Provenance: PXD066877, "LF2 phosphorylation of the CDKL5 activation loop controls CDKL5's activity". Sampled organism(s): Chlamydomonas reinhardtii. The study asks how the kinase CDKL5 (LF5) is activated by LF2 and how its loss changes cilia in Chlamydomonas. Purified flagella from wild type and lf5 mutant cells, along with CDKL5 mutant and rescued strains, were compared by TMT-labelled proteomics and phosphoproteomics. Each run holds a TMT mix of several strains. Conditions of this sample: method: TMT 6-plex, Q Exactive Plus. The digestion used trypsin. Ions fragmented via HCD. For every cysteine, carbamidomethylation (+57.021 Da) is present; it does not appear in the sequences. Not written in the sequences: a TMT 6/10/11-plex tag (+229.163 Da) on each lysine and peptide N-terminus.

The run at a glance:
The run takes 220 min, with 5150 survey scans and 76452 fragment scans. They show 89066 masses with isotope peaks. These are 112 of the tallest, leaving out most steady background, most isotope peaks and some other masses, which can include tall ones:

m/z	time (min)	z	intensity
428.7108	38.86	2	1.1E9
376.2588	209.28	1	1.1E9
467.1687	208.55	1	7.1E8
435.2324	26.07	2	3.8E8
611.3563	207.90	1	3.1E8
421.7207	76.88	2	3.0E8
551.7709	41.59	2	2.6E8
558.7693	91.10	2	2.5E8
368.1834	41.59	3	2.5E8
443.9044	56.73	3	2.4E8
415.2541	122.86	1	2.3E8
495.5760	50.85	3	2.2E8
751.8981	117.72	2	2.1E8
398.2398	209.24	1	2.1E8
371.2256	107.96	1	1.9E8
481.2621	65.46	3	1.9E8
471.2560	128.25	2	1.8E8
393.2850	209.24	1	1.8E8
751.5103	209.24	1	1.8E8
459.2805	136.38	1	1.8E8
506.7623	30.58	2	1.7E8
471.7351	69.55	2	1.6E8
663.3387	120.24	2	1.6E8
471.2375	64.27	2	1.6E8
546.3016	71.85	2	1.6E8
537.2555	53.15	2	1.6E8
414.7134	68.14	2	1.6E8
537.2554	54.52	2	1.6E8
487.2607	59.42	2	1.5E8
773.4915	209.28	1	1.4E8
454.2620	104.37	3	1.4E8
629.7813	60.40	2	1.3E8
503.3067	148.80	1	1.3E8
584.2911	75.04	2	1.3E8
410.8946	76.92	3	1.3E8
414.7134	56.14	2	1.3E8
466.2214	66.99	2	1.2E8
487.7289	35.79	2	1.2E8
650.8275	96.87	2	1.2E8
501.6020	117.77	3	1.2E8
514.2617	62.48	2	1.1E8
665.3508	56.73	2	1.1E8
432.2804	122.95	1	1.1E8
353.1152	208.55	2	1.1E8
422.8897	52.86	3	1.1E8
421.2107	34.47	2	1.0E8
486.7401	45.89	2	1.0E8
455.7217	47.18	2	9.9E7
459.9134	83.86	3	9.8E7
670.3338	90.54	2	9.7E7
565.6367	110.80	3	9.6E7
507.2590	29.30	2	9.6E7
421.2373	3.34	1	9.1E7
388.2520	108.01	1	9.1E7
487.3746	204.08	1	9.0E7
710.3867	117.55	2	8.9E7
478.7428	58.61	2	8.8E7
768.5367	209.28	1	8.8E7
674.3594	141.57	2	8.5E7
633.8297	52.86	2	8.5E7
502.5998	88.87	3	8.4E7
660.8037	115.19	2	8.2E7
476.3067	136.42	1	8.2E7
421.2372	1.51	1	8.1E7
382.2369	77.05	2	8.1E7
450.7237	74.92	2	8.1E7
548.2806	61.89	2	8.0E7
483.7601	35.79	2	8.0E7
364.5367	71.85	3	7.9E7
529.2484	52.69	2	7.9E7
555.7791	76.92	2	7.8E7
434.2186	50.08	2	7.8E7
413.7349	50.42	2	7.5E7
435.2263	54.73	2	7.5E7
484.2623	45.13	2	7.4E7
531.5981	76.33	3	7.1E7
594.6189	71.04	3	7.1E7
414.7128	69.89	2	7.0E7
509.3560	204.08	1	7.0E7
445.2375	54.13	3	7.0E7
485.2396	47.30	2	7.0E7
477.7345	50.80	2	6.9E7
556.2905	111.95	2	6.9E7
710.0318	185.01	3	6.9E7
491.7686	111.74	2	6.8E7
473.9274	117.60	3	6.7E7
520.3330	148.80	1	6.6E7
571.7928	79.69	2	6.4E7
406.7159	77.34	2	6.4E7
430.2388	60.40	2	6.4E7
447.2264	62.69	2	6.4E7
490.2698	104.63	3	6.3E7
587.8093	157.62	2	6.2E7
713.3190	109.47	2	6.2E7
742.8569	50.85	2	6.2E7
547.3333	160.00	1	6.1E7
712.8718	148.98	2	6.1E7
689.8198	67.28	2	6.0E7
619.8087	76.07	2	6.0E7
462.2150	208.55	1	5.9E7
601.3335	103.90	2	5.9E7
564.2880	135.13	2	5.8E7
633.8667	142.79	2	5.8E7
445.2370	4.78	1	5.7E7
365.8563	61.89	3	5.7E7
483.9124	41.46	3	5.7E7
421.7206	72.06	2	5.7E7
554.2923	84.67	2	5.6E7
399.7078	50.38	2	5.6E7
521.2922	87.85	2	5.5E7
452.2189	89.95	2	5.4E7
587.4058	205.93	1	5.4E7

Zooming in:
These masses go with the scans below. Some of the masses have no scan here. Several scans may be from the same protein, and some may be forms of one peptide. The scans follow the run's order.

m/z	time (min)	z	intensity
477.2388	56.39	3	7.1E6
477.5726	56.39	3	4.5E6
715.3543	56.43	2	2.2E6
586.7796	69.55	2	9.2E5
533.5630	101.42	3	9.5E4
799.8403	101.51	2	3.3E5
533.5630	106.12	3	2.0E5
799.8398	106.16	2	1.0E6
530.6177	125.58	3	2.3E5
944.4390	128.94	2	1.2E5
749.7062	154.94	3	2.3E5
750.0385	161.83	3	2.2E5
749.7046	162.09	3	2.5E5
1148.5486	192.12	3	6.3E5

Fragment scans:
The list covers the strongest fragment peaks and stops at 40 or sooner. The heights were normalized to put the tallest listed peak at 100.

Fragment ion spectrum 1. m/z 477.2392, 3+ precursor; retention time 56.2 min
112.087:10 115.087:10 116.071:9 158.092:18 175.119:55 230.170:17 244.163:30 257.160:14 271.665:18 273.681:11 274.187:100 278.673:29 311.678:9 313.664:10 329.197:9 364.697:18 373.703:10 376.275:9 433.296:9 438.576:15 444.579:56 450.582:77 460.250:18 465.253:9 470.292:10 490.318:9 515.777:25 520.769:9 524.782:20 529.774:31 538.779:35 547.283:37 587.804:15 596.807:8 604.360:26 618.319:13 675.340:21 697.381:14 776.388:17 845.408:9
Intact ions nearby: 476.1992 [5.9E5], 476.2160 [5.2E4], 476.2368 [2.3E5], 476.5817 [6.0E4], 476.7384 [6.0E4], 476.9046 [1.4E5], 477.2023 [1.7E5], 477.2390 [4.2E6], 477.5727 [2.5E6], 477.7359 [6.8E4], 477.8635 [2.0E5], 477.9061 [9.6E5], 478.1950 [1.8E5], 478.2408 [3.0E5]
Interpretation: TRS[Phospho]TGASGEVR
Conf.: confident, 98%
From: Uncharacterized protein (CHLRE_03g143827v5, A0A2K3DV21)
Peak labels:
112.087 10 imm R-NH3
115.087 10 n/a
116.071 9 n/a
158.092 18 y1-NH3
175.119 55 y1
230.170 17 intact tag
244.163 30 b2²⁺
257.160 14 y2-NH3
271.665 18 n/a
273.681 11 n/a
274.187 100 y2
278.673 29 b3-H3PO4²⁺
311.678 9 n/a
313.664 10 n/a
329.197 9 b4-H3PO4²⁺
364.697 18 n/a
373.703 10 n/a
376.275 9 n/a
433.296 9 n/a
438.576 15 n/a
444.579 56 prec-H3PO4³⁺
450.582 77 n/a
460.250 18 y4
465.253 9 b8-H3PO4²⁺
470.292 10 b2-NH3
490.318 9 n/a
515.777 25 n/a
520.769 9 n/a
524.782 20 n/a
529.774 31 b9-H3PO4²⁺
538.779 35 n/a
547.283 37 y5
587.804 15 n/a
596.807 8 n/a
604.360 26 n/a
618.319 13 y6
675.340 21 y7
697.381 14 n/a
776.388 17 y8
845.408 9 y9-H3PO4

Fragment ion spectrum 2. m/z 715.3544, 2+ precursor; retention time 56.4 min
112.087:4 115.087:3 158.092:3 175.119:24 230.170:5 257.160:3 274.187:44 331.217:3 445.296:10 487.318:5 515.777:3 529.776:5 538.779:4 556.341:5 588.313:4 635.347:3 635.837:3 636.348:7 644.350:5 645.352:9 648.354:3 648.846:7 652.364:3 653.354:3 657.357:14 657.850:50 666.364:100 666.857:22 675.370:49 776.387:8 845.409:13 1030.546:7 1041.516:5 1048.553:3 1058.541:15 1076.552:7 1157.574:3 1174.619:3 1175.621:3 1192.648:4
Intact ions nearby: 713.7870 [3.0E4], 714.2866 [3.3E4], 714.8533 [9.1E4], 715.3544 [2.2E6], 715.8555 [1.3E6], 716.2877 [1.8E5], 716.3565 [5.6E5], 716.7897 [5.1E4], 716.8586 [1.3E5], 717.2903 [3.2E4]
Same neutral mass as scan 1, in a different charge state and at about the same time. Recurring here: scan 1's y1, y2 and y8.
Interpretation: TRS[Phospho]TGASGEVR
Conf.: confident, 98%
From: Uncharacterized protein (CHLRE_03g143827v5, A0A2K3DV21)
Peak labels:
112.087 4 imm R-NH3
115.087 3 n/a
158.092 3 y1-NH3
175.119 24 y1
230.170 5 intact tag
257.160 3 y2-NH3
274.187 44 y2
331.217 3 b1
445.296 10 n/a
487.318 5 b2
515.777 3 n/a
529.776 5 b9-H3PO4²⁺
538.779 4 n/a
556.341 5 b3-H3PO4
588.313 4 n/a
635.347 3 n/a
635.837 3 n/a
636.348 7 n/a
644.350 5 n/a
645.352 9 n/a
648.354 3 n/a
648.846 7 n/a
652.364 3 n/a
653.354 3 n/a
657.357 14 n/a
657.850 50 n/a
666.364 100 prec-H3PO4²⁺
666.857 22 n/a
675.370 49 n/a
776.387 8 y8
845.409 13 y9-H3PO4
1030.546 7 n/a
1041.516 5 n/a
1048.553 3 n/a
1058.541 15 b9-H3PO4
1076.552 7 n/a
1157.574 3 n/a
1174.619 3 n/a
1175.621 3 n/a
1192.648 4 n/a

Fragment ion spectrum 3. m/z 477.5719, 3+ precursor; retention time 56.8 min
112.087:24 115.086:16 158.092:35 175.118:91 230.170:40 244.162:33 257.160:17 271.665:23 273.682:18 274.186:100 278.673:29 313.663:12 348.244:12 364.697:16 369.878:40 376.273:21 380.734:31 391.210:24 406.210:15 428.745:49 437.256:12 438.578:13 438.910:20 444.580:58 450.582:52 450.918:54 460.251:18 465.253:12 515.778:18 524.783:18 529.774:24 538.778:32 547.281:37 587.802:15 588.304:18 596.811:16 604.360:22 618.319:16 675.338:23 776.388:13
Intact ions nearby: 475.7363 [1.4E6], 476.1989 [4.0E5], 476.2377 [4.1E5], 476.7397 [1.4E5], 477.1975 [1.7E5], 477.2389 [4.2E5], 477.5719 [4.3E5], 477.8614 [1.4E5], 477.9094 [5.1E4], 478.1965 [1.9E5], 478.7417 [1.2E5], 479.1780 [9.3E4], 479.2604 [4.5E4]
Interpretation: TRS[Phospho]TGASGEVR as its M+1 isotope
Conf.: probable, 90%
Could also be: T[Phospho]RSTGASGEVR as its M+1 isotope - unlikely, 5%
From: Uncharacterized protein (CHLRE_03g143827v5, A0A2K3DV21)
Peak labels, taking the likeliest candidate:
112.087 24 imm R-NH3
115.086 16 n/a
158.092 35 y1-NH3
175.118 91 y1
230.170 40 intact tag
244.162 33 b2²⁺
257.160 17 y2-NH3
271.665 23 n/a
273.682 18 n/a
274.186 100 y2
278.673 29 b3-H3PO4²⁺
313.663 12 n/a
348.244 12 n/a
364.697 16 n/a
369.878 40 n/a
376.273 21 n/a
380.734 31 n/a
391.210 24 n/a
406.210 15 n/a
428.745 49 n/a
437.256 12 n/a
438.578 13 n/a
438.910 20 n/a
444.580 58 prec-H3PO4³⁺
450.582 52 n/a
450.918 54 n/a
460.251 18 y4
465.253 12 b8-H3PO4²⁺
515.778 18 n/a
524.783 18 n/a
529.774 24 b9-H3PO4²⁺
538.778 32 n/a
547.281 37 y5
587.802 15 n/a
588.304 18 n/a
596.811 16 n/a
604.360 22 n/a
618.319 16 y6
675.338 23 y7
776.388 13 y8

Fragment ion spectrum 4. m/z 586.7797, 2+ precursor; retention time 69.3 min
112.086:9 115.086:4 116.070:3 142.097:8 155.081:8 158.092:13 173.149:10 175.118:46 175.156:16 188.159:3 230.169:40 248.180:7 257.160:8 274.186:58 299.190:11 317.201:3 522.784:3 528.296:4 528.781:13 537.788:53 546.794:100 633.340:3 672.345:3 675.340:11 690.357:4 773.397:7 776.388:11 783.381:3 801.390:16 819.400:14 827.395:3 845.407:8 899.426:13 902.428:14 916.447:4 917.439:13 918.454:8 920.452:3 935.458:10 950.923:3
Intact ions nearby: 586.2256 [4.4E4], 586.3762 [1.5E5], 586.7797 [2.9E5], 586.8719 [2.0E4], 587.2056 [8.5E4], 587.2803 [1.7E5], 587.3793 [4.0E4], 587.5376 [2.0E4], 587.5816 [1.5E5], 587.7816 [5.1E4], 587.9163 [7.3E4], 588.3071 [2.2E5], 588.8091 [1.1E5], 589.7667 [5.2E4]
Against scan 2, the neutral mass is about 257.15 Da lighter. Shared peaks include scan 2's y1, y2 and y8.
Interpretation: S[Phospho]TGASGEVR
Conf.: probable, 90%
Could also be: ST[Phospho]GASGEVR - unlikely, 10%
From: Uncharacterized protein (CHLRE_03g143827v5, A0A2K3DV21)
Peak labels, taking the likeliest candidate:
112.086 9 imm R-NH3
115.086 4 n/a
116.070 3 n/a
142.097 8 n/a
155.081 8 n/a
158.092 13 y1-NH3
173.149 10 n/a
175.118 46 y1
175.156 16 n/a
188.159 3 n/a
230.169 40 intact tag
248.180 7 n/a
257.160 8 y2-NH3
274.186 58 y2
299.190 11 n/a
317.201 3 n/a
522.784 3 n/a
528.296 4 b4-H3PO4
528.781 13 n/a
537.788 53 prec-H3PO4²⁺
546.794 100 n/a
633.340 3 n/a
672.345 3 b6-H3PO4
675.340 11 y7
690.357 4 n/a
773.397 7 n/a
776.388 11 y8
783.381 3 n/a
801.390 16 b7-H3PO4
819.400 14 n/a
827.395 3 n/a
845.407 8 n/a
899.426 13 n/a
902.428 14 n/a
916.447 4 n/a
917.439 13 n/a
918.454 8 n/a
920.452 3 n/a
935.458 10 n/a
950.923 3 n/a

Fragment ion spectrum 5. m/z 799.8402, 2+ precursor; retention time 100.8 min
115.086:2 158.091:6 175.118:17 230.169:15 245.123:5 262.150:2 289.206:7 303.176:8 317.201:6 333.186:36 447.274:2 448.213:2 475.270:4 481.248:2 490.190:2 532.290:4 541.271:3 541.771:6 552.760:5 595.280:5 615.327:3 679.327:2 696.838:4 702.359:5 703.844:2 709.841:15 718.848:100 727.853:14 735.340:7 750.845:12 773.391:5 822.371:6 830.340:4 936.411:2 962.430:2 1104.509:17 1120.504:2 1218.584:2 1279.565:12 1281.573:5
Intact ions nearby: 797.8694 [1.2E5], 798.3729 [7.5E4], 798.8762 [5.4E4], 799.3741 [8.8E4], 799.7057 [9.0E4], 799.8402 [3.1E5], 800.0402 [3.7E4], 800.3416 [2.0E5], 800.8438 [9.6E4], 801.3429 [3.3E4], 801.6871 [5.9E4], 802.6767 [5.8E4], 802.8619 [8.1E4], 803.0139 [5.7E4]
Interpretation: SGTGM[Oxidation]SAS[Phospho]FDASR
Conf.: probable, 85%
Could also be: SGTGM[Oxidation]S[Phospho]ASFDASR - unlikely, 15%
From: Uncharacterized protein (CHLRE_03g143827v5, A0A2K3DV21)
Peak labels, taking the likeliest candidate:
115.086 2 n/a
158.091 6 y1-NH3
175.118 17 y1
230.169 15 intact tag
245.123 5 y2-NH3
262.150 2 y2
289.206 7 a1
303.176 8 n/a
317.201 6 b1
333.186 36 y3
447.274 2 a3
448.213 2 y4
475.270 4 b3
481.248 2 n/a
490.190 2 n/a
532.290 4 b4
541.271 3 n/a
541.771 6 n/a
552.760 5 n/a
595.280 5 y5
615.327 3 b5-CH4SO
679.327 2 b5
696.838 4 n/a
702.359 5 b6-CH4SO
703.844 2 n/a
709.841 15 n/a
718.848 100 n/a
727.853 14 n/a
735.340 7 y7-H3PO4
750.845 12 prec-H3PO4²⁺
773.391 5 b7-CH4SO
822.371 6 y8-H3PO4
830.340 4 n/a
936.411 2 n/a
962.430 2 n/a
1104.509 17 n/a
1120.504 2 n/a
1218.584 2 n/a
1279.565 12 n/a
1281.573 5 n/a

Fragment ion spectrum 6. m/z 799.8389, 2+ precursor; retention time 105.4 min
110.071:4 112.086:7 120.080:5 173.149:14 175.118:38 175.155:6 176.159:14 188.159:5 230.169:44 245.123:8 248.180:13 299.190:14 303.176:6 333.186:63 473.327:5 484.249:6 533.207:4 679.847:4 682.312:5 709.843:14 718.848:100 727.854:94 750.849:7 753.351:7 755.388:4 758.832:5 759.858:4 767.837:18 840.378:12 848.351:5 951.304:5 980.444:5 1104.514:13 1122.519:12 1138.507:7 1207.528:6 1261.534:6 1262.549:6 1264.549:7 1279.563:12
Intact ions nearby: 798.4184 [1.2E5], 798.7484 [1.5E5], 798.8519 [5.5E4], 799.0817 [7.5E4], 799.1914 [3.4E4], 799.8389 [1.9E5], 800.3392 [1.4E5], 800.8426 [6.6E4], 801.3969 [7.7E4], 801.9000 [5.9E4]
Interpretation: S[Phospho]GTGM[Oxidation]SASFDASR
Conf.: likely, 75%
Could also be: SGT[Phospho]GM[Oxidation]SASFDASR - unlikely, 10%
From: Uncharacterized protein (CHLRE_03g143827v5, A0A2K3DV21)
Peak labels, taking the likeliest candidate:
110.071 4 n/a
112.086 7 imm R-NH3
120.080 5 imm F
173.149 14 n/a
175.118 38 y1
175.155 6 n/a
176.159 14 n/a
188.159 5 n/a
230.169 44 intact tag
245.123 8 y2-NH3
248.180 13 n/a
299.190 14 n/a
303.176 6 n/a
333.186 63 y3
473.327 5 n/a
484.249 6 n/a
533.207 4 n/a
679.847 4 n/a
682.312 5 y6
709.843 14 n/a
718.848 100 n/a
727.854 94 n/a
750.849 7 prec-H3PO4²⁺
753.351 7 y7
755.388 4 n/a
758.832 5 n/a
759.858 4 n/a
767.837 18 prec-CH4SO²⁺
840.378 12 y8
848.351 5 n/a
951.304 5 n/a
980.444 5 y10-CH4SO
1104.514 13 n/a
1122.519 12 n/a
1138.507 7 y12-CH4SO
1207.528 6 n/a
1261.534 6 n/a
1262.549 6 n/a
1264.549 7 n/a
1279.563 12 n/a

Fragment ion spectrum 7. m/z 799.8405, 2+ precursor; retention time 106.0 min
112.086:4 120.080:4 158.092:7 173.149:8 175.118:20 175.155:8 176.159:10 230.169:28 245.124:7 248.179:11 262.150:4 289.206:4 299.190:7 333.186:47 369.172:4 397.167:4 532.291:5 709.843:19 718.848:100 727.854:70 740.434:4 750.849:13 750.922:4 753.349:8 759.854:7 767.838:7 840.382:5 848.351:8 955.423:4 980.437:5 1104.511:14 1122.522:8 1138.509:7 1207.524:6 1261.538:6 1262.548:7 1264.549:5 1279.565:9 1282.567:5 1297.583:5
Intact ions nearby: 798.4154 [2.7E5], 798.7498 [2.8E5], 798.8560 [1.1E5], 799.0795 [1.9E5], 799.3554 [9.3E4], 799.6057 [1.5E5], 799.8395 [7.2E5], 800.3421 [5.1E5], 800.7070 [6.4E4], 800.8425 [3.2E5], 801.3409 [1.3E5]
The same precursor as scan 5, but 5 min later. A modification may sit on another residue here, which would move the fragments between the two sites. The peaks in common include that scan's y1, y2 and y3.
Interpretation: S[Phospho]GTGM[Oxidation]SASFDASR
Conf.: probable, 90%
From: Uncharacterized protein (CHLRE_03g143827v5, A0A2K3DV21)
Peak labels:
112.086 4 imm R-NH3
120.080 4 imm F
158.092 7 y1-NH3
173.149 8 n/a
175.118 20 y1
175.155 8 n/a
176.159 10 n/a
230.169 28 intact tag
245.124 7 y2-NH3
248.179 11 n/a
262.150 4 y2
289.206 4 n/a
299.190 7 n/a
333.186 47 y3
369.172 4 a1
397.167 4 b1
532.291 5 n/a
709.843 19 n/a
718.848 100 n/a
727.854 70 n/a
740.434 4 n/a
750.849 13 prec-H3PO4²⁺
750.922 4 n/a
753.349 8 y7
759.854 7 n/a
767.838 7 prec-CH4SO²⁺
840.382 5 y8
848.351 8 n/a
955.423 4 n/a
980.437 5 y10-CH4SO
1104.511 14 n/a
1122.522 8 n/a
1138.509 7 y12-CH4SO
1207.524 6 n/a
1261.538 6 n/a
1262.548 7 n/a
1264.549 5 n/a
1279.565 9 n/a
1282.567 5 n/a
1297.583 5 n/a

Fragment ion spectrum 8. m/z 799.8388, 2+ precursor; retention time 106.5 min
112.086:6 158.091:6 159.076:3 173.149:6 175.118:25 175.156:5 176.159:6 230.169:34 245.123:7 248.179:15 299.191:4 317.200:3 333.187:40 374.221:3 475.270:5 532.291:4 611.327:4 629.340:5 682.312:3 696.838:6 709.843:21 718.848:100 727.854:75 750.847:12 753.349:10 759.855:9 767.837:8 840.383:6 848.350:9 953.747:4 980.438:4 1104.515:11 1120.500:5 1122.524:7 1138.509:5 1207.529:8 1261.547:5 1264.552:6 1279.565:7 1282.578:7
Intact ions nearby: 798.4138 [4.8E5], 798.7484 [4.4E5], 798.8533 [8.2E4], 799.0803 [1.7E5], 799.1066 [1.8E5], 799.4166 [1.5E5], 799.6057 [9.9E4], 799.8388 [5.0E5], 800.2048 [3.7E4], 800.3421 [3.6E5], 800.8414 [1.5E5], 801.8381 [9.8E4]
The same precursor as scan 5, but 6 min later. A modification may sit on another residue here, which would move the fragments between the two sites. The peaks in common include scan 5's b1, b3, b4, y1 and y3.
Interpretation: SGTGM[Oxidation]S[Phospho]ASFDASR
Conf.: probable, 95%
From: Uncharacterized protein (CHLRE_03g143827v5, A0A2K3DV21)
Peak labels:
112.086 6 imm R-NH3
158.091 6 y1-NH3
159.076 3 n/a
173.149 6 n/a
175.118 25 y1
175.156 5 n/a
176.159 6 n/a
230.169 34 intact tag
245.123 7 y2-NH3
248.179 15 n/a
299.191 4 n/a
317.200 3 b1
333.187 40 y3
374.221 3 b2
475.270 5 b3
532.291 4 b4
611.327 4 n/a
629.340 5 n/a
682.312 3 y6
696.838 6 n/a
709.843 21 n/a
718.848 100 n/a
727.854 75 n/a
750.847 12 prec-H3PO4²⁺
753.349 10 y7
759.855 9 n/a
767.837 8 prec-CH4SO²⁺
840.383 6 n/a
848.350 9 n/a
953.747 4 n/a
980.438 4 n/a
1104.515 11 n/a
1120.500 5 n/a
1122.524 7 n/a
1138.509 5 n/a
1207.529 8 n/a
1261.547 5 n/a
1264.552 6 n/a
1279.565 7 n/a
1282.578 7 n/a

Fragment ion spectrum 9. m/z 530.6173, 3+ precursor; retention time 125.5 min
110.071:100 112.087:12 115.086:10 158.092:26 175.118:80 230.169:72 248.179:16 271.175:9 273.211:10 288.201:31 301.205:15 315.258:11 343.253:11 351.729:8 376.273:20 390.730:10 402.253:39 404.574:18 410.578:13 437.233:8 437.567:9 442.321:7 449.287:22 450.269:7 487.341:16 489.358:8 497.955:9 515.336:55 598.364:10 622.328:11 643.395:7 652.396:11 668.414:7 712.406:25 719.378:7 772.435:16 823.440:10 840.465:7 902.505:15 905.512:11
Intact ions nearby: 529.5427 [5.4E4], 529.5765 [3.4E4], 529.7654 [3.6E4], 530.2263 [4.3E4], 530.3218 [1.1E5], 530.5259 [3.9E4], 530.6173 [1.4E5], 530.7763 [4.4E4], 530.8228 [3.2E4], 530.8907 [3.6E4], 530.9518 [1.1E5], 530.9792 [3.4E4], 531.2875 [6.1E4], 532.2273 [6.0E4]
Interpretation: ATLHQNS[Phospho]QLLR
Conf.: confident, 99%
From: Uncharacterized protein (CHLRE_03g143827v5, A0A2K3DV21)
Peak labels:
110.071 100 imm H
112.087 12 imm R-NH3
115.086 10 n/a
158.092 26 y1-NH3
175.118 80 y1
230.169 72 intact tag
248.179 16 n/a
271.175 9 y2-NH3
273.211 10 a1
288.201 31 y2
301.205 15 b1
315.258 11 n/a
343.253 11 n/a
351.729 8 n/a
376.273 20 n/a
390.730 10 b5²⁺
402.253 39 b2
404.574 18 n/a
410.578 13 n/a
437.233 8 n/a
437.567 9 n/a
442.321 7 n/a
449.287 22 n/a
450.269 7 n/a
487.341 16 a3
489.358 8 n/a
497.955 9 prec-H3PO4³⁺
515.336 55 b3
598.364 10 y5-H3PO4
622.328 11 n/a
643.395 7 n/a
652.396 11 b4
668.414 7 n/a
712.406 25 y6-H3PO4
719.378 7 n/a
772.435 16 n/a
823.440 10 n/a
840.465 7 y7-H3PO4
902.505 15 n/a
905.512 11 n/a

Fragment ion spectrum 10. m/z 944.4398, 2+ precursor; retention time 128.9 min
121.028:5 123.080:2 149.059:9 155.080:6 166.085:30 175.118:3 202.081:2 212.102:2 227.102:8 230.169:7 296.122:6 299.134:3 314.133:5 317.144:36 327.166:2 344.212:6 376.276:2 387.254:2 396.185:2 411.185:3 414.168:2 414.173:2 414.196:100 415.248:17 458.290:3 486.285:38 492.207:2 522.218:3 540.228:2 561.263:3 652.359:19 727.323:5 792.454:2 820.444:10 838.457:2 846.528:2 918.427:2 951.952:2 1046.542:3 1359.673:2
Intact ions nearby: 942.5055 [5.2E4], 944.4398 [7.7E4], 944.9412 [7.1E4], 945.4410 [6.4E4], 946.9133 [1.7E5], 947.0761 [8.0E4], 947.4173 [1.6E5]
Interpretation: unassigned

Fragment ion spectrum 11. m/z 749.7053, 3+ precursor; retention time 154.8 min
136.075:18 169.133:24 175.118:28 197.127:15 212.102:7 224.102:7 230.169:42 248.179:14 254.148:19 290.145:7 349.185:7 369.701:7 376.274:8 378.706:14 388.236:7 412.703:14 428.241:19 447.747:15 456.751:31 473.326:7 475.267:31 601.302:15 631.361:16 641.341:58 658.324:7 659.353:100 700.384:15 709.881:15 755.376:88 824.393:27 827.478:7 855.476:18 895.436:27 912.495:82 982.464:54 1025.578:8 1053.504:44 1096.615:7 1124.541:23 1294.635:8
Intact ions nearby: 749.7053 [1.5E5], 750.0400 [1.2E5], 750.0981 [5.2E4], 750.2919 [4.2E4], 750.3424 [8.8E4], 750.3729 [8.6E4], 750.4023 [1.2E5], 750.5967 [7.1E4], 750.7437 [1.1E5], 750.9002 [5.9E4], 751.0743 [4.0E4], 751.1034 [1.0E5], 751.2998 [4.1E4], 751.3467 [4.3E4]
Interpretation: ASSPSPVGLAASAS[Phospho]PGGGSAGPR
Conf.: confident, 99%
From: Uncharacterized protein (CHLRE_03g143827v5, A0A2K3DV21)
Peak labels:
136.075 18 n/a
169.133 24 internal-PV-CO
175.118 28 y1
197.127 15 internal-PV
212.102 7 internal-PGG
224.102 7 n/a
230.169 42 intact tag
248.179 14 n/a
254.148 19 internal-PVG
290.145 7 n/a
349.185 7 n/a
369.701 7 n/a
376.274 8 n/a
378.706 14 n/a
388.236 7 b2
412.703 14 y10-H3PO4²⁺
428.241 19 n/a
447.747 15 n/a
456.751 31 n/a
473.326 7 n/a
475.267 31 b3
601.302 15 y7
631.361 16 a5
641.341 58 b5-H2O
658.324 7 y8
659.353 100 b5
700.384 15 n/a
709.881 15 n/a
755.376 88 y9
824.393 27 y10-H3PO4
827.478 7 a7
855.476 18 b7
895.436 27 y11-H3PO4
912.495 82 b8
982.464 54 y12-H3PO4
1025.578 8 b9
1053.504 44 y13-H3PO4
1096.615 7 b10
1124.541 23 y14-H3PO4
1294.635 8 y16-H3PO4

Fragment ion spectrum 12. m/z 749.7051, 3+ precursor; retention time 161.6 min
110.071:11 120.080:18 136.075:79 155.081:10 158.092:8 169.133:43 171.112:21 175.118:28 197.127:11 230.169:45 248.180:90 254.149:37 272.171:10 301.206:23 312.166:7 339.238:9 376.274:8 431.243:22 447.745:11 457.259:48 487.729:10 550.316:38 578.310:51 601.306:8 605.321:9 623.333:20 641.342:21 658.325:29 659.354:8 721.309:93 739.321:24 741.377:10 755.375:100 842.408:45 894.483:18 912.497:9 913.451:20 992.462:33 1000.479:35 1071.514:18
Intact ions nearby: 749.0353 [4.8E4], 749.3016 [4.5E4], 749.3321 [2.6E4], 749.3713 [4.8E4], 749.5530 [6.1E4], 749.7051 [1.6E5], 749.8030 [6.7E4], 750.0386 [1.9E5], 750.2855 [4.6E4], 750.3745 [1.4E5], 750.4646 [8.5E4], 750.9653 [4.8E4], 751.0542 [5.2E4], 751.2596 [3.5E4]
The same precursor as scan 11, but 7 min later. A modification may sit on another residue here, which would move the fragments between the two sites. The peaks in common include that scan's y1, y7, y8 and y9.
Interpretation: ASS[Phospho]PSPVGLAASASPGGGSAGPR
Conf.: likely, 80%
Could also be: AS[Phospho]SPSPVGLAASASPGGGSAGPR - unlikely, 20%
From: Uncharacterized protein (CHLRE_03g143827v5, A0A2K3DV21)
Peak labels, taking the likeliest candidate:
110.071 11 n/a
120.080 18 n/a
136.075 79 n/a
155.081 10 internal-PG
158.092 8 y1-NH3
169.133 43 internal-PV-CO
171.112 21 internal-GL
175.118 28 y1
197.127 11 internal-PV
230.169 45 intact tag
248.180 90 n/a
254.149 37 internal-PVG
272.171 10 y2
301.206 23 b1
312.166 7 y3-NH3
339.238 9 n/a
376.274 8 n/a
431.243 22 n/a
447.745 11 n/a
457.259 48 b3-H3PO4
487.729 10 n/a
550.316 38 n/a
578.310 51 n/a
601.306 8 y7
605.321 9 n/a
623.333 20 n/a
641.342 21 b5-H3PO4
658.325 29 y8
659.354 8 n/a
721.309 93 b5-H2O
739.321 24 b5
741.377 10 n/a
755.375 100 y9
842.408 45 y10
894.483 18 b8-H3PO4
912.497 9 n/a
913.451 20 y11
992.462 33 b8
1000.479 35 y12
1071.514 18 y13

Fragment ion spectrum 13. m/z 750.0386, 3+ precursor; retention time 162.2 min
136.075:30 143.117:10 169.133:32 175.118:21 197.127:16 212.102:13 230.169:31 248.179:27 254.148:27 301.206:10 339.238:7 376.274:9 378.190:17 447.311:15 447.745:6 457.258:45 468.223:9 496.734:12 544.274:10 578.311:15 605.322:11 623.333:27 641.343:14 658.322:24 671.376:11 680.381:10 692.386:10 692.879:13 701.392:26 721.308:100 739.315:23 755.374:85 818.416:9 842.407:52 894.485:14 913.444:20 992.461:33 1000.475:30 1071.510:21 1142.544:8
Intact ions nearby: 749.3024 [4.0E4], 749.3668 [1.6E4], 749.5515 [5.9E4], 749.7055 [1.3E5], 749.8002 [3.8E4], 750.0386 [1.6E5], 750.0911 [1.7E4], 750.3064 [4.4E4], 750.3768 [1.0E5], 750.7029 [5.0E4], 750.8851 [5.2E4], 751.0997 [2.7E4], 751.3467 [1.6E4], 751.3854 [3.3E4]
Interpretation: ASS[Phospho]PSPVGLAASASPGGGSAGPR as its M+1 isotope
Conf.: likely, 80%
Could also be: AS[Phospho]SPSPVGLAASASPGGGSAGPR as its M+1 isotope - unlikely, 20%
From: Uncharacterized protein (CHLRE_03g143827v5, A0A2K3DV21)
Peak labels, taking the likeliest candidate:
136.075 30 n/a
143.117 10 n/a
169.133 32 internal-PV-CO
175.118 21 y1
197.127 16 internal-PV
212.102 13 internal-PGG
230.169 31 intact tag
248.179 27 n/a
254.148 27 internal-PVG
301.206 10 b1
339.238 7 n/a
376.274 9 n/a
378.190 17 y9²⁺
447.311 15 n/a
447.745 6 n/a
457.258 45 b3-H3PO4
468.223 9 n/a
496.734 12 n/a
544.274 10 y6
578.311 15 n/a
605.322 11 n/a
623.333 27 n/a
641.343 14 b5-H3PO4
658.322 24 y8
671.376 11 n/a
680.381 10 n/a
692.386 10 n/a
692.879 13 n/a
701.392 26 n/a
721.308 100 b5-H2O
739.315 23 b5
755.374 85 y9
818.416 9 n/a
842.407 52 y10
894.485 14 b8-H3PO4
913.444 20 y11
992.461 33 b8
1000.475 30 y12
1071.510 21 y13
1142.544 8 y14

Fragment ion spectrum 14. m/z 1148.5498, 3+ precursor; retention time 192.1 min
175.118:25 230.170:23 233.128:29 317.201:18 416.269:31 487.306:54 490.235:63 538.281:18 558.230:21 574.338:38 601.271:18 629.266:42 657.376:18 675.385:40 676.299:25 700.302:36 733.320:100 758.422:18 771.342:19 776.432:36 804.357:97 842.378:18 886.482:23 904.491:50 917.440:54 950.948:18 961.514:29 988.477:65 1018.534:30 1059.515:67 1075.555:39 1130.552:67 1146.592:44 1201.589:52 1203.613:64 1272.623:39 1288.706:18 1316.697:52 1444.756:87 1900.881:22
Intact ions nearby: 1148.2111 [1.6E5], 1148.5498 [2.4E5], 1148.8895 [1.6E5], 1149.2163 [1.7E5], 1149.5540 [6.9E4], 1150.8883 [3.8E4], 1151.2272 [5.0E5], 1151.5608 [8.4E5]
Interpretation: unidentified

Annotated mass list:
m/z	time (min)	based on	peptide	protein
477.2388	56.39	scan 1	TRS[Phospho]TGASGEVR	Uncharacterized protein (A0A2K3DV21)
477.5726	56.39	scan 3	TRS[Phospho]TGASGEVR as its M+1 isotope (site uncertain)	Uncharacterized protein (A0A2K3DV21)
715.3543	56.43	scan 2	TRS[Phospho]TGASGEVR	Uncharacterized protein (A0A2K3DV21)
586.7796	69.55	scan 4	S[Phospho]TGASGEVR (site uncertain)	Uncharacterized protein (A0A2K3DV21)
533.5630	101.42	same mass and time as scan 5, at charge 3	SGTGM[Oxidation]SAS[Phospho]FDASR (site uncertain)	Uncharacterized protein (A0A2K3DV21)
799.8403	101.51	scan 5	SGTGM[Oxidation]SAS[Phospho]FDASR (site uncertain)	Uncharacterized protein (A0A2K3DV21)
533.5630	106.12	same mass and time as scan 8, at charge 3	SGTGM[Oxidation]S[Phospho]ASFDASR	Uncharacterized protein (A0A2K3DV21)
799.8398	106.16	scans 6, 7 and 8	SGTGM[Oxidation]S[Phospho]ASFDASR	Uncharacterized protein (A0A2K3DV21)
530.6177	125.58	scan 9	ATLHQNS[Phospho]QLLR	Uncharacterized protein (A0A2K3DV21)
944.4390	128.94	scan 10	unknown	-
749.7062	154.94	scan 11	ASSPSPVGLAASAS[Phospho]PGGGSAGPR	Uncharacterized protein (A0A2K3DV21)
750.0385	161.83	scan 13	ASS[Phospho]PSPVGLAASASPGGGSAGPR as its M+1 isotope (site uncertain)	Uncharacterized protein (A0A2K3DV21)
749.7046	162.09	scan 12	ASS[Phospho]PSPVGLAASASPGGGSAGPR (site uncertain)	Uncharacterized protein (A0A2K3DV21)
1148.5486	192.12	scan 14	unknown	-

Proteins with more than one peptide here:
- Scans 1, 2, 3, 4, 5, 6, 7, 8, 9, 11, 12 and 13: 5 peptides of Uncharacterized protein (CHLRE_03g143827v5, A0A2K3DV21). These scans cover residues 1256-1266, 1619-1631 and 1638-1671 of its 1706 residues.